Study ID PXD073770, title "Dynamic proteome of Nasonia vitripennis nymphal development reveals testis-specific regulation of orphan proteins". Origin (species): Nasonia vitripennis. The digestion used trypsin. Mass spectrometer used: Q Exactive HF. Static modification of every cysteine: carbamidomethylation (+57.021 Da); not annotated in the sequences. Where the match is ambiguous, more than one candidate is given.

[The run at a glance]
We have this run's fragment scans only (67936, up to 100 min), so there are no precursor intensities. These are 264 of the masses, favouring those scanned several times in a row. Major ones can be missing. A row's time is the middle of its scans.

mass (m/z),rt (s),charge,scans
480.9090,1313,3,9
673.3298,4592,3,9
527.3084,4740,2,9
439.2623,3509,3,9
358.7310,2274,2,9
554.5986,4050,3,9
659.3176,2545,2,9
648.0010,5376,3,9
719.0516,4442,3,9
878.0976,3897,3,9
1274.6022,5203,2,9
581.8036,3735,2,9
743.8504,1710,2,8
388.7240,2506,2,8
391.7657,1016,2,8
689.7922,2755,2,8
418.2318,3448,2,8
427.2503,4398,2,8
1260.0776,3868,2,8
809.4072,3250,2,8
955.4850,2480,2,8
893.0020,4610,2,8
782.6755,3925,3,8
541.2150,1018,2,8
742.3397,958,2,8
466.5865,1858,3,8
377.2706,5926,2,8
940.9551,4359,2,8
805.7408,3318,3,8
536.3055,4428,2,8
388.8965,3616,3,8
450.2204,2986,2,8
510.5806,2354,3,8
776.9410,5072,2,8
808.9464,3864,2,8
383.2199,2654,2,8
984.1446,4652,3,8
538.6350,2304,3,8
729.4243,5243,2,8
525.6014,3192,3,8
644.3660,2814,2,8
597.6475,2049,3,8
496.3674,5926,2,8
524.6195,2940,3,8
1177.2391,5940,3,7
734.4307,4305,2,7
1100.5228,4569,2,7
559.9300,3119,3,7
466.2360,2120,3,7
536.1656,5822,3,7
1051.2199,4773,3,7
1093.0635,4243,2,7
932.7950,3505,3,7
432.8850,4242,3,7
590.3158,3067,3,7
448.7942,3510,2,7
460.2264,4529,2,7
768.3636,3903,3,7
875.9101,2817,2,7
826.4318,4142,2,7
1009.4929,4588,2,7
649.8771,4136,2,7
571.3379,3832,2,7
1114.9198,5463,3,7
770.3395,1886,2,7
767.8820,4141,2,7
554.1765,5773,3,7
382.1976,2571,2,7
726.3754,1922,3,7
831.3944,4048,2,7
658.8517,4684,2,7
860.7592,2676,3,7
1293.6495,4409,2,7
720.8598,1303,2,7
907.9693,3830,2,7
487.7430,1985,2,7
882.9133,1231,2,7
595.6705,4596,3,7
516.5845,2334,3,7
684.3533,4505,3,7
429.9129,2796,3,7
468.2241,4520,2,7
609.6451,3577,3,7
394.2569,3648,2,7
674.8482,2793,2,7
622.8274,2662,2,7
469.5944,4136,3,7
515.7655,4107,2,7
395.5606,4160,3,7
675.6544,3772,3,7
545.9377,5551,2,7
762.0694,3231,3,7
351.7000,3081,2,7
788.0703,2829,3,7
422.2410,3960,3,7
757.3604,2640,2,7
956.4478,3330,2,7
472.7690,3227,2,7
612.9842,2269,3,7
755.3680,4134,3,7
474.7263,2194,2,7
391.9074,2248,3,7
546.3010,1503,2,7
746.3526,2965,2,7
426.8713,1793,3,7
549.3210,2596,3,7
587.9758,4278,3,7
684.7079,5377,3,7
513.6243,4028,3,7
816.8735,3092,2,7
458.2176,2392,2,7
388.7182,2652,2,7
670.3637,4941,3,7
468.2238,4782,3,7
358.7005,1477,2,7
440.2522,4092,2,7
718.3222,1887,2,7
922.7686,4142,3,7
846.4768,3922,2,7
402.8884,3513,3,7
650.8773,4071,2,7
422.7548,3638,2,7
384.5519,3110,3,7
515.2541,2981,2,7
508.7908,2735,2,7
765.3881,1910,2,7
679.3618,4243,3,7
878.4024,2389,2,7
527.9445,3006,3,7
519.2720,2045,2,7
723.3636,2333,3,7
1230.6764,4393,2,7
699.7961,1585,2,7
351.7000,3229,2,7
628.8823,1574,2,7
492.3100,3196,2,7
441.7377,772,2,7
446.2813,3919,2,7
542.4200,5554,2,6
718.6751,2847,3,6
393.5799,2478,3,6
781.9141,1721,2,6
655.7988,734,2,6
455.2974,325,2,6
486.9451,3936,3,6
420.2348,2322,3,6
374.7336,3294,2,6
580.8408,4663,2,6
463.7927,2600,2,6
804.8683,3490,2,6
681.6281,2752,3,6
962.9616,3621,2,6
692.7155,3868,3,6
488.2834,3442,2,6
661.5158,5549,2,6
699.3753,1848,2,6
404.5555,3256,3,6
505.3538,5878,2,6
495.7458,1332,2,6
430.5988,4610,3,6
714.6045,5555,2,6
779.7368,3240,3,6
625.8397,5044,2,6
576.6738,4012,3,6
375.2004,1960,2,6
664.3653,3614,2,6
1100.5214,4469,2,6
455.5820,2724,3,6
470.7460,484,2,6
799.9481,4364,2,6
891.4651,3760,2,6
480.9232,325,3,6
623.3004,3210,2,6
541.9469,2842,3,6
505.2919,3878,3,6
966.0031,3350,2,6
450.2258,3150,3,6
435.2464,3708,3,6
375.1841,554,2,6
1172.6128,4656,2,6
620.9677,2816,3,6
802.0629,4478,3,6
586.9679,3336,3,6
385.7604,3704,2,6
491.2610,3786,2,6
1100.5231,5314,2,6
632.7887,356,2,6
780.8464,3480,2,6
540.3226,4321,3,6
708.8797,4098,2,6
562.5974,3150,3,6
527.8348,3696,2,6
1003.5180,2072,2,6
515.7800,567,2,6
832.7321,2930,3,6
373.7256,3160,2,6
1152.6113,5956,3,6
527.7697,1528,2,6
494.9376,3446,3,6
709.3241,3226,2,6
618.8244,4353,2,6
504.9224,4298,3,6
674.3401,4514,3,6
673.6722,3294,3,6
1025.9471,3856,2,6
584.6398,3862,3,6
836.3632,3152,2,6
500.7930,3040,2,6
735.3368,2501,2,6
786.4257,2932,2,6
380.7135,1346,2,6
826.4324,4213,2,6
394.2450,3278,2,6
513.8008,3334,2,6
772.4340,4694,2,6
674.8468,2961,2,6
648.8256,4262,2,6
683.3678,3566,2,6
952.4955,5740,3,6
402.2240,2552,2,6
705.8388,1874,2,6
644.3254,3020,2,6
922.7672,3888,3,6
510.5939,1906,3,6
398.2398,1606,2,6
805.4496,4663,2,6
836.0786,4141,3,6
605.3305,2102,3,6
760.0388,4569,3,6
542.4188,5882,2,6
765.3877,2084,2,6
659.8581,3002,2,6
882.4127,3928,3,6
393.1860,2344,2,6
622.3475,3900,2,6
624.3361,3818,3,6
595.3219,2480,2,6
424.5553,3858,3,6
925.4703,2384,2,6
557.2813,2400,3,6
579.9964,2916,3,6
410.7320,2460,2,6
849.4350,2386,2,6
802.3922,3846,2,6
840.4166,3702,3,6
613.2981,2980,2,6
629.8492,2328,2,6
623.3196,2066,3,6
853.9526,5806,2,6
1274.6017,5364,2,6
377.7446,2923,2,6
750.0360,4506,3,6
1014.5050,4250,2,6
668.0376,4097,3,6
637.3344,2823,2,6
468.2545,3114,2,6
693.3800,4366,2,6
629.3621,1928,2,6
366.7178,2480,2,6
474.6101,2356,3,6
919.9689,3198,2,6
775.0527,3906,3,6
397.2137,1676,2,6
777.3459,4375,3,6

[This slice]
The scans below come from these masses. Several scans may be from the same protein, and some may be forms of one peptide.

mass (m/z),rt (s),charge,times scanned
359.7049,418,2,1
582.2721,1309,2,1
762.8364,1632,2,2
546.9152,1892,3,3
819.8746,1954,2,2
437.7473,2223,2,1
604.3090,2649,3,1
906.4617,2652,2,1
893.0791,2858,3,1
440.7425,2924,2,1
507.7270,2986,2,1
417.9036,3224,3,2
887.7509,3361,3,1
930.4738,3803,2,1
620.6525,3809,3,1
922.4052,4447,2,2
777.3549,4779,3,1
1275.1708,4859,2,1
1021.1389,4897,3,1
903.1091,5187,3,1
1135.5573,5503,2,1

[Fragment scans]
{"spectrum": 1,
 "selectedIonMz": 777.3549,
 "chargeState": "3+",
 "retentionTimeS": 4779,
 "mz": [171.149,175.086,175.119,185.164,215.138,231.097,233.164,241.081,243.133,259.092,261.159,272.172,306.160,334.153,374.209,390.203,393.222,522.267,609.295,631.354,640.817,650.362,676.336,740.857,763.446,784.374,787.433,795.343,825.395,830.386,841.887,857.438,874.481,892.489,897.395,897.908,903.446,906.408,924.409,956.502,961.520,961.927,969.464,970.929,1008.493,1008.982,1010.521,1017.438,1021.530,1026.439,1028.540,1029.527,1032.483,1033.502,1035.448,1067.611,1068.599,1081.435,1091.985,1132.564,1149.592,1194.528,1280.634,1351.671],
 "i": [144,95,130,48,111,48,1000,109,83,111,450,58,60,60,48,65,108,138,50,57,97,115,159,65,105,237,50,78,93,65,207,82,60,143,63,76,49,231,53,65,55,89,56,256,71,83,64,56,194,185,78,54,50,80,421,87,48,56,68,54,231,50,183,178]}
Fragment annotation:
175.119: y1 +R
393.222: y3 +AF
522.267: y4 +E
650.362: y5 +K
763.446: y6 +L
892.489: y7 +E
1021.530: y8 +E
1149.592: y9 +Q
1280.634: y10 +M
640.817: y10++
1351.671: y11 +A
676.336: y11++
740.857: y12++ +E
784.374: y13++ +S
841.887: y14++ +D
906.408: y15++ +E
970.929: y16++ +E
1035.448: y17++ +E
1091.985: y18++ +L
261.159: b2 +FL
390.203: b3 +E
874.481: y7-H2O
1132.564: y9-NH3
897.395: y15-H2O++
961.927: y16-H2O++
1026.439: y17-H2O++
233.164: a2
215.138: int. LE-CO
231.097: int. EE-CO
241.081: int. EE-H2O
243.133: int. LE
259.092: int. EE
First choice: FLEEEDSEAMQEELKEAFR - 0.99
Protein: EF-hand domain-containing protein (100119246, A0A7M7IKZ4)

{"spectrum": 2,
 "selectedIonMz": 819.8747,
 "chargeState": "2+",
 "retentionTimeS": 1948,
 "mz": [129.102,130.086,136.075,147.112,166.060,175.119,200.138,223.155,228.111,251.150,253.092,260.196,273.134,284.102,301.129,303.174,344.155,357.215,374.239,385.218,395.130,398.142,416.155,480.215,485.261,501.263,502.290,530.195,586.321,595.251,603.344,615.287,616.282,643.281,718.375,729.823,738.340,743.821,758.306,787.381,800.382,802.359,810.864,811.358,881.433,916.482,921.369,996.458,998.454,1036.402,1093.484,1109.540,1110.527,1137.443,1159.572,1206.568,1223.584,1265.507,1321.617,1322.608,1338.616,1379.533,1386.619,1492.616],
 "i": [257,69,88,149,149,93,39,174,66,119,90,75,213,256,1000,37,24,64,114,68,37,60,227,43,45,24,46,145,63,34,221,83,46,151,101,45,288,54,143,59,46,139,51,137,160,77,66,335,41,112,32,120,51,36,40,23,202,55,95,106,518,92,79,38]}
Fragment annotation:
147.112: y1 +K
260.196: y2 +I
374.239: y3 +N
603.344: y5 +TQ
718.375: y6 +D
881.433: y7 +Y
996.458: y8 +D
1109.540: y9 +I
1223.584: y10 +N
1338.616: y11 +D
738.340: y12++ +H
301.129: b2 +YH
416.155: b3 +D
530.195: b4 +N
643.281: b5 +I
758.306: b6 +D
921.369: b7 +Y
1036.402: b8 +D
1137.443: b9 +T
1265.507: b10 +Q
1379.533: b11 +N
1492.616: b12 +I
129.102: y1-H2O
130.086: y1-NH3
357.215: y3-NH3
586.321: y5-NH3
1206.568: y10-NH3
729.823: y12-NH3++
398.142: b3-H2O
273.134: a2
615.287: a5
810.864: p-H2O++
811.358: p-NH3++
253.092: int. HD
344.155: int. TQN
480.215: int. HDNI
136.075: Y immonium
First choice: YHDNIDYDTQNIK - 0.99
Protein: CUB domain-containing protein (100123346, A0A7M7G9Y2)

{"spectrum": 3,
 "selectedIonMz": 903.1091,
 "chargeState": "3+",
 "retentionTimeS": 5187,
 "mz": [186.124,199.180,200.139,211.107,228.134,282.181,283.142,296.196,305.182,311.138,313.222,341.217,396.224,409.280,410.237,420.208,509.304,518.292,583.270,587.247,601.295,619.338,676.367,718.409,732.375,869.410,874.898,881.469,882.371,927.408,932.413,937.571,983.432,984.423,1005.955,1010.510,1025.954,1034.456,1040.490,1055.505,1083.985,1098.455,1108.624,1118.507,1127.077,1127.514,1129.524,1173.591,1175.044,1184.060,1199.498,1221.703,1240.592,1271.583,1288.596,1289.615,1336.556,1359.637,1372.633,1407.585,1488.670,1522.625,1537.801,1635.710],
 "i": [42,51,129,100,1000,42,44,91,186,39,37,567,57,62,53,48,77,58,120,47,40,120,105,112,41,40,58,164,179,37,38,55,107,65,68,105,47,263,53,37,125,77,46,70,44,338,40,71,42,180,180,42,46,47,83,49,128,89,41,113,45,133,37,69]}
Fragment annotation:
305.182: y3 +SAK
420.208: y4 +D
583.270: y5 +Y
882.371: y8 +PSD
983.432: y9 +T
1098.455: y10 +D
1199.498: y11 +T
1336.556: y12 +H
1407.585: y13 +A
1522.625: y14 +D
1635.710: y15 +L
874.898: y16++ +L
932.413: y17++ +D
1005.955: y18++ +F
1034.456: y19++ +G
1083.985: y20++ +V
1127.514: y21++ +S
1184.060: y22++ +I
1240.592: y23++ +I
228.134: b2 +IN
341.217: b3 +I
1025.954: y19-NH3++
1118.507: y21-H2O++
1175.044: y22-H2O++
1288.596: y24-H2O++
211.107: b2-NH3
200.139: a2
313.222: a3
First choice: INIISVGFDLLDAHTDTPSDYDSAK - 0.99
Protein: CUB domain-containing protein (100123346, A0A7M7G9Y2)

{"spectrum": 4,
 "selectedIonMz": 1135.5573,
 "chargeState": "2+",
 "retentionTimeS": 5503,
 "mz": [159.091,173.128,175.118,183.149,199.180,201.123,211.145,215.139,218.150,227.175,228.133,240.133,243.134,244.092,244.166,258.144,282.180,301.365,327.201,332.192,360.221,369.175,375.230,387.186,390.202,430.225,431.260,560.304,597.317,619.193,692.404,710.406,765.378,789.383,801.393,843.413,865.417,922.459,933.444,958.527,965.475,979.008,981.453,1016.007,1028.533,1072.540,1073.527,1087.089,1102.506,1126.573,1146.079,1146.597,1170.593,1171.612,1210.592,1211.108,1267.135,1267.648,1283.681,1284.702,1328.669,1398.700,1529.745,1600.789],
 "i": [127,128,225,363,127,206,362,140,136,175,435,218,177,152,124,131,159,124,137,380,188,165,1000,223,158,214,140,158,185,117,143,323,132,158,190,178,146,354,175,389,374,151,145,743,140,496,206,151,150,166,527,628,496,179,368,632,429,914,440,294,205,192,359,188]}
Fragment annotation: no ion series assigned
First choice: no reliable match

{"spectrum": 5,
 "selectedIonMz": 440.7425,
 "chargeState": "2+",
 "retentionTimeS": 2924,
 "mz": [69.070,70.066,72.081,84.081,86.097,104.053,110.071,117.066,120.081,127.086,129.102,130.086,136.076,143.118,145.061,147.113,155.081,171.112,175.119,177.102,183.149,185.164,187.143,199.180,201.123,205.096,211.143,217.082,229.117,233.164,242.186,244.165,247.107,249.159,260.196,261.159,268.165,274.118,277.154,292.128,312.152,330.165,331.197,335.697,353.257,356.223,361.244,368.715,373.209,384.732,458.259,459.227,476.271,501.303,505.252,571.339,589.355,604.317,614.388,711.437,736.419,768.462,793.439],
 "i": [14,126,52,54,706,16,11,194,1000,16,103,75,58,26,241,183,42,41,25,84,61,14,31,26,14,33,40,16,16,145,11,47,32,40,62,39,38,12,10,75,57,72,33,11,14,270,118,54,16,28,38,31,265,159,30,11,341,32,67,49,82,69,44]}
Fragment annotation:
147.113: y1 +K
260.196: y2 +I
361.244: y3 +T
476.271: y4 +D
589.355: y5 +I
736.419: y6 +F
368.715: y6++
793.439: y7 +G
145.061: b2 +SG
292.128: b3 +F
129.102: y1-H2O
130.086: y1-NH3
242.186: y2-H2O
458.259: y4-H2O
571.339: y5-H2O
274.118: b3-H2O
117.066: a2
177.102: int. GF-CO
201.123: int. ID-CO
205.096: int. GF
217.082: int. DT
229.117: int. ID
233.164: int. FI-CO
261.159: int. FI
312.152: int. IDT-H2O
330.165: int. IDT
84.081: K-NH3 immonium
86.097: L/I immonium
120.081: F immonium
First choice: SGFIDTIK - 0.99
Protein: EF-hand domain-containing protein (100119246, A0A7M7IKZ4)

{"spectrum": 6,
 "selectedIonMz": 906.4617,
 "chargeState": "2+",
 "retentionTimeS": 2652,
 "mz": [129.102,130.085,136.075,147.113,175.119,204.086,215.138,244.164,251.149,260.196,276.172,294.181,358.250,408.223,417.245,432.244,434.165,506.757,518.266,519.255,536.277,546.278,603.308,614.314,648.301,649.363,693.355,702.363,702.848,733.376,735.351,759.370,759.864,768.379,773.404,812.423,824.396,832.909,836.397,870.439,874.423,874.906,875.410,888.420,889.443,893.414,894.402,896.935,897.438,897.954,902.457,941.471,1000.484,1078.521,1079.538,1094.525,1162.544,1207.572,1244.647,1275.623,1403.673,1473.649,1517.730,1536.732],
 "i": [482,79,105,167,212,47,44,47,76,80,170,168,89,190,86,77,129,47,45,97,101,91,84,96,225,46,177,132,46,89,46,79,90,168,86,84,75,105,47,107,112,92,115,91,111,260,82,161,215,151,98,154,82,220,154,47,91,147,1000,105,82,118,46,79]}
Fragment annotation:
147.113: y1 +K
294.181: y2 +F
408.223: y3 +N
536.277: y4 +Q
649.363: y5 +I
812.423: y6 +Y
941.471: y7 +E
1078.521: y8 +H
1207.572: y9 +E
768.379: y12++ +TNL
276.172: b2 +FK
733.376: b6
870.439: b7 +H
1162.544: b9 +EY
1275.623: b10 +I
1403.673: b11 +Q
702.363: b11++
1517.730: b12 +N
759.370: b12++
832.909: b13++ +F
129.102: y1-H2O
130.085: y1-NH3
518.266: y4-H2O
519.255: y4-NH3
759.864: y12-NH3++
693.355: b11-H2O++
824.396: b13-NH3++
897.438: p-NH3++
136.075: Y immonium
First choice: FKTNLEHEYIQNFK at M+1 - 0.99
Protein: Microtubule-associated protein RP/EB family member 1 (100116194, A0A7M7HB47)

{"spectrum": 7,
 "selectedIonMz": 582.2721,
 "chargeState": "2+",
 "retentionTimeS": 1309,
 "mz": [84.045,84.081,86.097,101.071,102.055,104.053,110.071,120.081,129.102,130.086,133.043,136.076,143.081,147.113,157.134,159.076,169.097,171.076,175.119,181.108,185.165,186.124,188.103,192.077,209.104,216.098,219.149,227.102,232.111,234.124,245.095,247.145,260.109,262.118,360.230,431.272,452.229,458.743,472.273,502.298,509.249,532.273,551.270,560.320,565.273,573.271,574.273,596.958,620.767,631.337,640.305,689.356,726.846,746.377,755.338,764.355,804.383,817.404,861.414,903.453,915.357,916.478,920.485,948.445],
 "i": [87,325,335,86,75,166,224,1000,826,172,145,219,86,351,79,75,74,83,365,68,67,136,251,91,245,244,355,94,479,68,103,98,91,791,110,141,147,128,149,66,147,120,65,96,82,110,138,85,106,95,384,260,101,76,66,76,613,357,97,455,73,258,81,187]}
Fragment annotation: no ion series assigned
First choice: unassigned

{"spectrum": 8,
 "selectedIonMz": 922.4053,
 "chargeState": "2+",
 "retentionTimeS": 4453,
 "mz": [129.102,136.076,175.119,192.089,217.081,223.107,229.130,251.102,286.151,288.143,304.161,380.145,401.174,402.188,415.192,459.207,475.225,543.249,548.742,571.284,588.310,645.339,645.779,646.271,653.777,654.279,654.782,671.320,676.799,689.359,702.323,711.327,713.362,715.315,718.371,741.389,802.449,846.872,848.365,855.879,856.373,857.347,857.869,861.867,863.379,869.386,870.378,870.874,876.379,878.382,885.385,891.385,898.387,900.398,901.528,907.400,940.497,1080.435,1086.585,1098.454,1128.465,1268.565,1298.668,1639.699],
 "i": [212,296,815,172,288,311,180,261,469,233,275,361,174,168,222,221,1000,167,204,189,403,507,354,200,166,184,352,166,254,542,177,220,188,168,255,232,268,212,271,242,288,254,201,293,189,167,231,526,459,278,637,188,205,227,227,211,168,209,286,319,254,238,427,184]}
Fragment annotation: no ion series assigned
First choice: no reliable match

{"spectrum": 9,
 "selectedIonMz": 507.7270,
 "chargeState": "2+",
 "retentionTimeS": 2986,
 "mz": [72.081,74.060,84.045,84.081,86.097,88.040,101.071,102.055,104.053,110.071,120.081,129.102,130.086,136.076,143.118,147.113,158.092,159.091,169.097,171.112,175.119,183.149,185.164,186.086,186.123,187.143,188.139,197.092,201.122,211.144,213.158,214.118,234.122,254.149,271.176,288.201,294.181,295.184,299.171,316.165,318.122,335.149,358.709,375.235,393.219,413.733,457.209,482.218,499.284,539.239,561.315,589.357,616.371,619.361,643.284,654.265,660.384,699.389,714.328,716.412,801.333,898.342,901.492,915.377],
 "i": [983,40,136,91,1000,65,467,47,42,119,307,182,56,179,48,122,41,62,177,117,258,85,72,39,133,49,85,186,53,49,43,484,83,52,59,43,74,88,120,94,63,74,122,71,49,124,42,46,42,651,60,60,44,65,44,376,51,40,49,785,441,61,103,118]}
Fragment annotation:
175.119: y1 +R
335.149: y2 +C
482.218: y3 +F
539.239: y4 +G
654.265: y5 +D
801.333: y6 +F
915.377: y7 +N
214.118: b2 +VN
158.092: y1-NH3
318.122: y2-NH3
898.342: y7-NH3
197.092: b2-NH3
186.123: a2
72.081: V immonium
88.040: D immonium
120.081: F immonium
First choice: VNFDGFCR - 0.99
Protein: EF-hand domain-containing protein (100119246, A0A7M7IKZ4)
Further peaks fit a co-eluting peptide: IGQPIMSIR, 2+, precursor 507.79. Ions: b2 171.112, y2 288.201, b3 299.171, y3 375.235, y5 619.361, y6 716.412, y8 901.492

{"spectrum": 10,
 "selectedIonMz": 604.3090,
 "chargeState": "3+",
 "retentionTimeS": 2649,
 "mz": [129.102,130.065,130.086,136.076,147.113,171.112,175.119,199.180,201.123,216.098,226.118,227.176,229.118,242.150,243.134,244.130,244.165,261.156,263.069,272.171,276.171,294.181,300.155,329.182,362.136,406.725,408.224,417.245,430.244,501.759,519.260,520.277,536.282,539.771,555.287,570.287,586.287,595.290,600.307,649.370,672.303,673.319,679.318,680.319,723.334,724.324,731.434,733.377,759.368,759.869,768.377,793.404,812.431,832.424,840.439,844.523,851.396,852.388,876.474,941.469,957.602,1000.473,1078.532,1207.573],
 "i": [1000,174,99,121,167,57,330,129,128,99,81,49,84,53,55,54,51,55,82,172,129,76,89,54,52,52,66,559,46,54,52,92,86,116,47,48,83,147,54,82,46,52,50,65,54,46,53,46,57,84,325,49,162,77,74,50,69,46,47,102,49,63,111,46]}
Fragment annotation:
147.113: y1 +K
294.181: y2 +F
408.224: y3 +N
536.282: y4 +Q
649.370: y5 +I
812.431: y6 +Y
941.469: y7 +E
1078.532: y8 +H
539.771: y8++
1207.573: y9 +E
768.377: y12++ +TNL
832.424: y13++ +K
555.287: y13+++
276.171: b2 +FK
759.368: b12++
129.102: y1-H2O
130.086: y1-NH3
519.260: y4-NH3
595.290: y9-H2O++
759.869: y12-NH3++
329.182: int. TNL
136.076: Y immonium
First choice: FKTNLEHEYIQNFK - 0.99
Protein: Microtubule-associated protein RP/EB family member 1 (100116194, A0A7M7HB47)

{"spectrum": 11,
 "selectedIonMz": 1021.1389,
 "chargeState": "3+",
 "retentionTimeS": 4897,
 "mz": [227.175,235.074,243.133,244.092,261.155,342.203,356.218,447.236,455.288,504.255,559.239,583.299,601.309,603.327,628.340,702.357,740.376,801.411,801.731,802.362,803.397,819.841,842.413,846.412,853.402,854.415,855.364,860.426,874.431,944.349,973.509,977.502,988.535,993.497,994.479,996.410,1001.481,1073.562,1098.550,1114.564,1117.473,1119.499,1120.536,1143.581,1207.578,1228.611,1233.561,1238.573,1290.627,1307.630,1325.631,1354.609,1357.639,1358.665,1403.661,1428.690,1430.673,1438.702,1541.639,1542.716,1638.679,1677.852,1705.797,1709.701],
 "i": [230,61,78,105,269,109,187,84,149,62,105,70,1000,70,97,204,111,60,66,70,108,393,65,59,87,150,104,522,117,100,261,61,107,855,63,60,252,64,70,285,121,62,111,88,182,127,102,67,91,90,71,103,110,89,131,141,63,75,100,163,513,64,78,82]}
Fragment annotation:
944.349: y8
1541.639: y13
1638.679: y14 +P
819.841: y14++
1709.701: y15 +A
855.364: y15++
227.175: b2 +IL
356.218: b3 +E
455.288: b4 +V
First choice: ILEVLYATEDGFAPPEEIEGEDHEDDK at M+1 - 0.90
Protein: Microtubule-associated protein RP/EB family member 1 (100116194, A0A7M7HB47)

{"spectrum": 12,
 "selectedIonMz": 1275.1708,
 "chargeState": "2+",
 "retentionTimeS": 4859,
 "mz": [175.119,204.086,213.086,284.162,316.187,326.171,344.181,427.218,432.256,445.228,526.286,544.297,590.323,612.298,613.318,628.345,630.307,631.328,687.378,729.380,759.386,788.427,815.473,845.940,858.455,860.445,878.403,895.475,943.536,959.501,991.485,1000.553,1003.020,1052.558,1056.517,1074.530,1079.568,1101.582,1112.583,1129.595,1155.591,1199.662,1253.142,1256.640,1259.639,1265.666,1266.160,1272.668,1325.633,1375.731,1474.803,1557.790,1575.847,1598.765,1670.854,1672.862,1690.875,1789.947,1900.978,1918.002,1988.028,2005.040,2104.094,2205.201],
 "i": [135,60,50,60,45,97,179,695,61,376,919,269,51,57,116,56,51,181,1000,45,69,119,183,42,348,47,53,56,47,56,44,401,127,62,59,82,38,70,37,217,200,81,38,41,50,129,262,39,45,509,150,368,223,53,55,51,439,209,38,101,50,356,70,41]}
Fragment annotation:
175.119: y1 +R
432.256: y3 +KE
1789.947: y15
895.475: y15++
1918.002: y16 +Q
959.501: y16++
2005.040: y17 +S
1003.020: y17++
2205.201: y19 +LS
1988.028: b18
1900.978: y16-NH3
1265.666: p-H2O++
1266.160: p-NH3++
First choice: VDELSSQIM[Oxidation]ELKITVDGLEKER at M+1 - 0.45
Protein: Microtubule-associated protein RP/EB family member 1 (100116194, A0A7M7HB47), if the peptide is right

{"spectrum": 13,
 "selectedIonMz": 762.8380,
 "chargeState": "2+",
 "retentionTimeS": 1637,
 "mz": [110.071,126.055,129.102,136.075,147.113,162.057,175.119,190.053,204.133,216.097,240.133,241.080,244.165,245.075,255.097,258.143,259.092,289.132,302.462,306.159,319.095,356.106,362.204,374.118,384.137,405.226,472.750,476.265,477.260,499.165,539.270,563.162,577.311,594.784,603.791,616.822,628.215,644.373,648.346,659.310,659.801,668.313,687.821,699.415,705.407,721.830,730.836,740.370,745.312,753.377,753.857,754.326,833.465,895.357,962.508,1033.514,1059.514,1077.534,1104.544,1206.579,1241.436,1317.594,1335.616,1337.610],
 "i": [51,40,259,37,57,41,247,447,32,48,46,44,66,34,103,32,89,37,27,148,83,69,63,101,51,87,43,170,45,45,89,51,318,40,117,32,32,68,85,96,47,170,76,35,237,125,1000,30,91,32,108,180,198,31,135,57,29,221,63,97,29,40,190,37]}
Fragment annotation:
175.119: y1 +R
306.159: y2 +M
405.226: y3 +V
476.265: y4 +A
577.311: y5 +T
705.407: y6 +K
833.465: y7 +Q
962.508: y8 +E
1077.534: y9 +D
539.270: y9++
1206.579: y10 +E
603.791: y10++
1335.616: y11 +E
668.313: y11++
190.053: b1 +[Acetyl]-M[Oxidation]
319.095: b2 +E
563.162: b4 +ED
289.132: y2-NH3
472.750: y8-H2O++
1059.514: y9-H2O
594.784: y10-H2O++
659.310: y11-H2O++
659.801: y11-NH3++
255.097: b2-CH4SO
384.137: b3-CH4SO
499.165: b4-CH4SO
162.057: a1
730.836: p-CH4SO++
754.326: p-NH3++
241.080: int. EE-H2O
245.075: int. ED
259.092: int. EE
356.106: int. EED-H2O
374.118: int. EED
First choice: [Acetyl]-M[Oxidation]EEDEQKTAVMR - 0.99
Protein: EF-hand domain-containing protein (100119246, A0A7M7IKZ4)

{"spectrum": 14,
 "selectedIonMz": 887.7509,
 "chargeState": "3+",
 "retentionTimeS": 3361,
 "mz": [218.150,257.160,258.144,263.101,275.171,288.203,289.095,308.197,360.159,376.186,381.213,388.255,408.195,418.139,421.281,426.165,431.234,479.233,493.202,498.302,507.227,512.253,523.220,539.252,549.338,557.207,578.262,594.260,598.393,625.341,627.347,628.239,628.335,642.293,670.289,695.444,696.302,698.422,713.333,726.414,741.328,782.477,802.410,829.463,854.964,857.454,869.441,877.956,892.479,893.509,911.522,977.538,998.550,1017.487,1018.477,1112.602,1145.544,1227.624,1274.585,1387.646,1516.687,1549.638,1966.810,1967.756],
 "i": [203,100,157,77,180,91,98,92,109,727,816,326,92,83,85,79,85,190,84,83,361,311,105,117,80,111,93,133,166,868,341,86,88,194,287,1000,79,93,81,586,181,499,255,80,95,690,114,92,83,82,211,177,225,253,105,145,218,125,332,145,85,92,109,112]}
Fragment annotation:
275.171: y2 +QK
388.255: y3 +I
598.393: y5 +PI
695.444: y6 +P
782.477: y7 +S
911.522: y8 +E
998.550: y9 +S
1112.602: y10 +N
1227.624: y11 +D
1387.646: y12 +C
1516.687: y13 +E
498.302: b4
627.347: b5 +E
726.414: b6 +V
857.454: b7 +M
1017.487: b8 +C
1145.544: b9 +Q
1274.585: b10 +E
1549.638: b12 +CD
1966.810: b16
257.160: y2-H2O
258.144: y2-NH3
893.509: y8-H2O
698.422: a6
829.463: a7
289.095: int. CQ
308.197: int. PPI
360.159: int. EVM
418.139: int. CQE
421.281: int. PPII
549.338: int. PPIIQ
First choice: LRDIEVMCQECDNSESPPIIQK - 0.99
Protein: Microtubule-associated protein RP/EB family member 1 (100116194, A0A7M7HB47)

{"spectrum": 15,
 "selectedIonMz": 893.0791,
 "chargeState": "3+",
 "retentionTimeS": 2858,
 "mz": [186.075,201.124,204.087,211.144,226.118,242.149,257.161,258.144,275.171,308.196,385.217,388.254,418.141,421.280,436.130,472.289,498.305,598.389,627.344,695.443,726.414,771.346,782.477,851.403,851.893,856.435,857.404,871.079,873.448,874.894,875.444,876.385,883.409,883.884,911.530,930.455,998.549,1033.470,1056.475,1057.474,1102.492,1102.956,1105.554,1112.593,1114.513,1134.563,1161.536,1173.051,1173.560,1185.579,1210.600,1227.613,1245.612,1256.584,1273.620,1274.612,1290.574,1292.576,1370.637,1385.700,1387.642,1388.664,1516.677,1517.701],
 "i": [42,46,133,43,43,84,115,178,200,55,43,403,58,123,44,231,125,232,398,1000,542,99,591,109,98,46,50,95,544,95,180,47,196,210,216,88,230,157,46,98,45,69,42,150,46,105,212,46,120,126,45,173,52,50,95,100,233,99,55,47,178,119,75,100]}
Compared with scan 14, the neutral mass is about 15.98 Da heavier. Recurring here: that scan's y6, y7, y8, y9, y10, y11, y12 and y13. Shifted by that mass: scan 14's b7 to 873.448, b8 to 1033.470, b9 to 1161.536, b10 to 1290.574.
Fragment annotation:
275.171: y2 +QK
388.254: y3 +I
598.389: y5 +PI
695.443: y6 +P
782.477: y7 +S
911.530: y8 +E
998.549: y9 +S
1112.593: y10 +N
1227.613: y11 +D
1387.642: y12 +C
1516.677: y13 +E
385.217: b3 +LRD
498.305: b4 +I
627.344: b5 +E
726.414: b6 +V
873.448: b7 +M[Oxidation]
1033.470: b8 +C
1161.536: b9 +Q
1290.574: b10 +E
257.161: y2-H2O
258.144: y2-NH3
1210.600: y11-NH3
1370.637: y12-NH3
856.435: b7-NH3
211.144: int. PI
242.149: int. IQ
308.196: int. PPI
418.141: int. CQE
421.280: int. PPII
436.130: int. M[Oxidation]CQ
First choice: LRDIEVM[Oxidation]CQECDNSESPPIIQK - 0.99
Protein: Microtubule-associated protein RP/EB family member 1 (100116194, A0A7M7HB47)

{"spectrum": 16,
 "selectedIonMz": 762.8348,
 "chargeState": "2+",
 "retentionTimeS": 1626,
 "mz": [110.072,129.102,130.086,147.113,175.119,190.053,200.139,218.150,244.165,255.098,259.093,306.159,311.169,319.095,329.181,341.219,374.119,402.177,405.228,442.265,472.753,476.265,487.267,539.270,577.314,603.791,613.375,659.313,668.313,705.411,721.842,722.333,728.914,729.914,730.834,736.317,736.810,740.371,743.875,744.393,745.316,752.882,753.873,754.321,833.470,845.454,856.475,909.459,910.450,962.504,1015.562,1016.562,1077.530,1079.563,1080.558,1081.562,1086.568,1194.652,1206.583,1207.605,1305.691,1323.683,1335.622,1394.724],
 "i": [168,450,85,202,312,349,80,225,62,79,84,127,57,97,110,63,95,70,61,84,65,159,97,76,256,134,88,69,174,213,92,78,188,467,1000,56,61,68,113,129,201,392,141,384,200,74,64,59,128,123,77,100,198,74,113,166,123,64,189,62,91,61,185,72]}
Same precursor as scan 13 and at about the same time. Shared peaks include scan 13's y7, y8, y9, y9++, y10, y10++, y11 and y11++.
Fragment annotation:
175.119: y1 +R
306.159: y2 +M
405.228: y3 +V
476.265: y4 +A
577.314: y5 +T
705.411: y6 +K
833.470: y7 +Q
962.504: y8 +E
1077.530: y9 +D
539.270: y9++
1206.583: y10 +E
603.791: y10++
1335.622: y11 +E
668.313: y11++
190.053: b1 +[Acetyl]-M[Oxidation]
319.095: b2 +E
472.753: y8-H2O++
659.313: y11-H2O++
255.098: b2-CH4SO
730.834: p-CH4SO++
754.321: p-NH3++
374.119: int. EED
First choice: [Acetyl]-M[Oxidation]EEDEQKTAVMR - 0.99
Protein: EF-hand domain-containing protein (100119246, A0A7M7IKZ4)

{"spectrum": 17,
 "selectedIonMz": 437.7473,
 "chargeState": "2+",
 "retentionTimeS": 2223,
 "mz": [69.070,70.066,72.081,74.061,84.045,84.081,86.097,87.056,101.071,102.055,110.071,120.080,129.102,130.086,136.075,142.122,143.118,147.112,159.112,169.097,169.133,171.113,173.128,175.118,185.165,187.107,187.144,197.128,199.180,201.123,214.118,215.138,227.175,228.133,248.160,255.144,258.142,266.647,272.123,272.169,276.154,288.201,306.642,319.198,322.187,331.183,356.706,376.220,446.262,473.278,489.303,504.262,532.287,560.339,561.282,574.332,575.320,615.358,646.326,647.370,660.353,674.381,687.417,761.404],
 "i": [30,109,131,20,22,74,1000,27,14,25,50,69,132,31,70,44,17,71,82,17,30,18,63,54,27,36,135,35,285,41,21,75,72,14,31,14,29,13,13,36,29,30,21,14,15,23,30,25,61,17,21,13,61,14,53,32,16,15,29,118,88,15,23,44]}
Fragment annotation:
147.112: y1 +K
276.154: y2 +E
446.262: y4 +GL
561.282: y5 +D
660.353: y6 +V
761.404: y7 +T
215.138: b2 +IT
129.102: y1-H2O
130.086: y1-NH3
258.142: y2-H2O
197.128: b2-H2O
187.144: a2
143.118: int. GL-CO
171.113: int. GL
173.128: int. TV-CO
201.123: int. TV
272.123: int. VDG
72.081: V immonium
74.061: T immonium
84.045: E-H2O immonium
84.081: K-NH3 immonium
86.097: L/I immonium
102.055: E immonium
First choice: ITVDGLEK - 0.99
Protein: Microtubule-associated protein RP/EB family member 1 (100116194, A0A7M7HB47)
Further peaks fit a co-eluting peptide: ILSALGATK, 2+, precursor 437.27. Ions: b2 227.175, y2 248.160, y3 319.198, y4 376.220, y5 489.303, y6 560.339, y7 647.370

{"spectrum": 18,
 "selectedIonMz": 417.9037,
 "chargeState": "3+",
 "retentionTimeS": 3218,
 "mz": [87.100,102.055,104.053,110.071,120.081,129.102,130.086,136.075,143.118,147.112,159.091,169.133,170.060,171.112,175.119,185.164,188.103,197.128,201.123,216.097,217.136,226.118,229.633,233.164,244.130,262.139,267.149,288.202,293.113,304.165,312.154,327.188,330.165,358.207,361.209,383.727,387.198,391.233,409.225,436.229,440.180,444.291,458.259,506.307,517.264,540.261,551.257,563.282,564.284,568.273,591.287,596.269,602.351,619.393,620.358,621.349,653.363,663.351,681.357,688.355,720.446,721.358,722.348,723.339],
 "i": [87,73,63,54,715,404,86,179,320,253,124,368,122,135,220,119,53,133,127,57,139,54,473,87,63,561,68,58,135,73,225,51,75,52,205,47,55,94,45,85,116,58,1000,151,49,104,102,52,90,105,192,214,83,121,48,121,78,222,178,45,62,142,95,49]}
Fragment annotation:
147.112: y1 +K
262.139: y2 +D
361.209: y3 +V
458.259: y4 +P
229.633: y4++
681.357: b5
129.102: y1-H2O
130.086: y1-NH3
244.130: y2-H2O
517.264: b4-NH3
663.351: b5-H2O
653.363: a5
169.133: int. PV-CO
197.128: int. PV
293.113: int. YE
312.154: int. PVD
440.180: int. YEF
568.273: int. KYEF
102.055: E immonium
120.081: F immonium
136.075: Y immonium
First choice: IKYEFLPVDK - 0.99
Protein: CUB domain-containing protein (100123346, A0A7M7G9Y2)

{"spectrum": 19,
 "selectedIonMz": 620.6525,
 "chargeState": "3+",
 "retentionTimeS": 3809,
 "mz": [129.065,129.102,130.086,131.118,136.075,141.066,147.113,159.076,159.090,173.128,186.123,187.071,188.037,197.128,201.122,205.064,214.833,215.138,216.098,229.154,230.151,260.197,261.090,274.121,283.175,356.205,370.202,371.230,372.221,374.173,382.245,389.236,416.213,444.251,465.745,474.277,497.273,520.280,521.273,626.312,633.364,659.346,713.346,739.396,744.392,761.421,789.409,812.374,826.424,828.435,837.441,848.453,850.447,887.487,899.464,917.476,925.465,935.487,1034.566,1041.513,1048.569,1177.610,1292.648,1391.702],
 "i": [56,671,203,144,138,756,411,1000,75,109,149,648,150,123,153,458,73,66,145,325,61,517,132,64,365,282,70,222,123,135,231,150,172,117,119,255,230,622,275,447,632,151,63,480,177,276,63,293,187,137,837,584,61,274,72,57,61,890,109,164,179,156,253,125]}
Fragment annotation:
147.113: y1 +K
260.197: y2 +L
389.236: y3 +E
520.280: y4 +M
633.364: y5 +I
761.421: y6 +Q
848.453: y7 +S
935.487: y8 +S
1048.569: y9 +L
1177.610: y10 +E
1292.648: y11 +D
1391.702: y12 +V
837.441: y15++ +PGK
187.071: b2 +GE
812.374: b8
925.465: b9 +L
129.102: y1-H2O
130.086: y1-NH3
371.230: y3-H2O
744.392: y6-NH3
416.213: y7-NH3++
917.476: y8-H2O
828.435: y15-H2O++
159.076: a2
173.128: int. LS-CO
186.123: int. GK
201.122: int. LS
216.098: int. SQ
261.090: int. ME
283.175: int. PGK
374.173: int. IME
382.245: int. PGKV
497.273: int. PGKVD
626.312: int. PGKVDE
First choice: GEPGKVDELSSQIMELK - 0.99
Protein: Microtubule-associated protein RP/EB family member 1 (100116194, A0A7M7HB47)

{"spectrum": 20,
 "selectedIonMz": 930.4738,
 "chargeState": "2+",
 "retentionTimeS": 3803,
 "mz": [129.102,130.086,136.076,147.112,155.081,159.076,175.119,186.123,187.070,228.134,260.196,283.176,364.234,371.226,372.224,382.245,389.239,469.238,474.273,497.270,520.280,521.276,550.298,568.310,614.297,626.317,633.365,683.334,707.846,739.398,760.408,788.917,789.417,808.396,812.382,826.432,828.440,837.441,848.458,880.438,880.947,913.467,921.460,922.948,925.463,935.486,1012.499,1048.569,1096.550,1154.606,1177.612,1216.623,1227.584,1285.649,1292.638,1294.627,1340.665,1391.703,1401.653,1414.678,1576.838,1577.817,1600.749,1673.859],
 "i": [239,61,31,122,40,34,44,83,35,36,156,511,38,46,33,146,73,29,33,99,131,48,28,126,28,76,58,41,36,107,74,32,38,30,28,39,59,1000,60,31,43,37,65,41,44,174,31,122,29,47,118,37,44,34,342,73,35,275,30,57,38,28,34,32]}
The same neutral mass as scan 19, in a different charge state and at about the same time. Shared peaks include that scan's y5, y7, y8, y9, y10, y11, y12 and y15++.
Fragment annotation:
147.112: y1 +K
260.196: y2 +L
389.239: y3 +E
520.280: y4 +M
633.365: y5 +I
848.458: y7 +SQ
935.486: y8 +S
1048.569: y9 +L
1177.612: y10 +E
1292.638: y11 +D
1391.703: y12 +V
760.408: y13++ +K
1576.838: y14 +G
788.917: y14++
1673.859: y15 +P
837.441: y15++
187.070: b2 +GE
469.238: b5 +PGK
568.310: b6 +V
683.334: b7 +D
812.382: b8 +E
925.463: b9 +L
1012.499: b10 +S
1227.584: b12 +SQ
614.297: b12++
1340.665: b13 +I
1600.749: b15 +ME
129.102: y1-H2O
130.086: y1-NH3
371.226: y3-H2O
828.440: y15-H2O++
550.298: b6-H2O
159.076: a2
921.460: p-H2O++
155.081: int. PG
186.123: int. GK
283.176: int. PGK
382.245: int. PGKV
497.270: int. PGKVD
626.317: int. PGKVDE
789.417: y14++ M+1
First choice: GEPGKVDELSSQIMELK - 0.99
Protein: Microtubule-associated protein RP/EB family member 1 (100116194, A0A7M7HB47)

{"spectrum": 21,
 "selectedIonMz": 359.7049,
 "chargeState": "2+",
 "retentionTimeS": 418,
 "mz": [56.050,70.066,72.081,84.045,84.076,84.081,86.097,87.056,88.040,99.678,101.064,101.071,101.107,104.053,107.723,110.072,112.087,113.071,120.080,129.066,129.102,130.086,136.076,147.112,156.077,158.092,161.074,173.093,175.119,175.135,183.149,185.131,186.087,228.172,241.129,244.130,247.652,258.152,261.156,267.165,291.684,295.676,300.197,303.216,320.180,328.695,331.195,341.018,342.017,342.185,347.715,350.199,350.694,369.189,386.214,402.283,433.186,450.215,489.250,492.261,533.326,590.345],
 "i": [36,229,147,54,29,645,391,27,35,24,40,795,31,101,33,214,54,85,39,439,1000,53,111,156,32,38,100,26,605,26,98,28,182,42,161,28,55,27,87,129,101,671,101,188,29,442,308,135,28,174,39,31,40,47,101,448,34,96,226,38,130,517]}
Fragment annotation:
175.119: y1 +R
303.216: y2 +K
402.283: y3 +V
533.326: y4 +M
267.165: y4++
590.345: y5 +G
295.676: y5++
331.195: y6++ +A
129.066: b2 +GA
186.087: b3 +G
101.071: a2
158.092: a3
228.172: int. VK
72.081: V immonium
84.081: K-NH3 immonium
101.107: K immonium
104.053: M immonium
112.087: R-NH3 immonium
First choice: GAGMVKR - 0.99
Protein: Microtubule-associated protein RP/EB family member 1 (100116194, A0A7M7HB47)

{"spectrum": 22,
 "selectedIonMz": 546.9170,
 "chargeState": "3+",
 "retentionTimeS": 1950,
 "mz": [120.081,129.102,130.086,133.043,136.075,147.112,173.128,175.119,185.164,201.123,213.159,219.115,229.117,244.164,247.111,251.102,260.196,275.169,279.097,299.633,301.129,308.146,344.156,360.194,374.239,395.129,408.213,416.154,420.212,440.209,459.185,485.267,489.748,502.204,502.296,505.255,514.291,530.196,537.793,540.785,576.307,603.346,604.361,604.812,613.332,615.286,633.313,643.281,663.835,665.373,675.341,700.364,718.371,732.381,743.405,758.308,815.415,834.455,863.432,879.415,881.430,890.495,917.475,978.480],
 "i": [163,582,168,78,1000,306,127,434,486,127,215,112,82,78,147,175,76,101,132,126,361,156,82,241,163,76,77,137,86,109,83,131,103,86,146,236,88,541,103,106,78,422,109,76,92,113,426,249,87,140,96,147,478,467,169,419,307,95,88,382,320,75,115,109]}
Same neutral mass as scan 2, at another charge and at about the same time. Recurring here: scan 2's b5, b6, y1, y2, y3, y5, y6 and y7.
Fragment annotation:
147.112: y1 +K
260.196: y2 +I
374.239: y3 +N
502.296: y4 +Q
603.346: y5 +T
718.371: y6 +D
881.430: y7 +Y
301.129: b2 +YH
416.154: b3 +D
530.196: b4 +N
643.281: b5 +I
758.308: b6 +D
129.102: y1-H2O
130.086: y1-NH3
485.267: y4-NH3
700.364: y6-H2O
502.204: a4
615.286: a5
344.156: int. TQN
459.185: int. DTQN
136.075: Y immonium
First choice: YHDNIDYDTQNIK - 0.99
Protein: CUB domain-containing protein (100123346, A0A7M7G9Y2)

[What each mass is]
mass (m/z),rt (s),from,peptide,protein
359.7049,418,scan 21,GAGMVKR,Microtubule-associated protein RP/EB family member 1 (A0A7M7HB47)
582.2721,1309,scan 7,unlabelled,-
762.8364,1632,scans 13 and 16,[Acetyl]-M[Oxidation]EEDEQKTAVMR,EF-hand domain-containing protein (A0A7M7IKZ4)
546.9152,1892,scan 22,YHDNIDYDTQNIK,CUB domain-containing protein (A0A7M7G9Y2)
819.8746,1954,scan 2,YHDNIDYDTQNIK,CUB domain-containing protein (A0A7M7G9Y2)
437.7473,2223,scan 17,ITVDGLEK,Microtubule-associated protein RP/EB family member 1 (A0A7M7HB47)
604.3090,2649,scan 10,FKTNLEHEYIQNFK,Microtubule-associated protein RP/EB family member 1 (A0A7M7HB47)
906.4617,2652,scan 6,FKTNLEHEYIQNFK at M+1,Microtubule-associated protein RP/EB family member 1 (A0A7M7HB47)
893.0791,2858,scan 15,LRDIEVM[Oxidation]CQECDNSESPPIIQK,Microtubule-associated protein RP/EB family member 1 (A0A7M7HB47)
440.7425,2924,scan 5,SGFIDTIK,EF-hand domain-containing protein (A0A7M7IKZ4)
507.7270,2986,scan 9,VNFDGFCR,EF-hand domain-containing protein (A0A7M7IKZ4)
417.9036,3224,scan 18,IKYEFLPVDK,CUB domain-containing protein (A0A7M7G9Y2)
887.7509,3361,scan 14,LRDIEVMCQECDNSESPPIIQK,Microtubule-associated protein RP/EB family member 1 (A0A7M7HB47)
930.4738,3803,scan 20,GEPGKVDELSSQIMELK,Microtubule-associated protein RP/EB family member 1 (A0A7M7HB47)
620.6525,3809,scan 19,GEPGKVDELSSQIMELK,Microtubule-associated protein RP/EB family member 1 (A0A7M7HB47)
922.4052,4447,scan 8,unlabelled,-
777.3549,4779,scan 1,FLEEEDSEAMQEELKEAFR,EF-hand domain-containing protein (A0A7M7IKZ4)
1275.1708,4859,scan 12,VDELSSQIM[Oxidation]ELKITVDGLEKER at M+1 (only a guess),"Microtubule-associated protein RP/EB family member 1 (A0A7M7HB47), if the peptide is right"
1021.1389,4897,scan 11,ILEVLYATEDGFAPPEEIEGEDHEDDK at M+1,Microtubule-associated protein RP/EB family member 1 (A0A7M7HB47)
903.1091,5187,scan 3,INIISVGFDLLDAHTDTPSDYDSAK,CUB domain-containing protein (A0A7M7G9Y2)
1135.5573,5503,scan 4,unlabelled,-

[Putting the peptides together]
- Scans 1, 5, 9, 13 and 16: 4 peptides of EF-hand domain-containing protein (100119246, A0A7M7IKZ4). These scans cover residues 1-12, 23-30, 62-69 and 74-92 of its 150 residues.
- Scans 2, 3, 18 and 22: 3 peptides of CUB domain-containing protein (100123346, A0A7M7G9Y2). These scans cover residues 91-115 and 163-185 of its 194 residues.
- Scans 6, 10, 11, 14, 15, 17, 19, 20 and 21: 6 peptides of Microtubule-associated protein RP/EB family member 1 (100116194, A0A7M7HB47). These scans cover residues 63-76, 146-152, 202-226 and 235-283 of its 284 residues. Scan 12 may belong here too.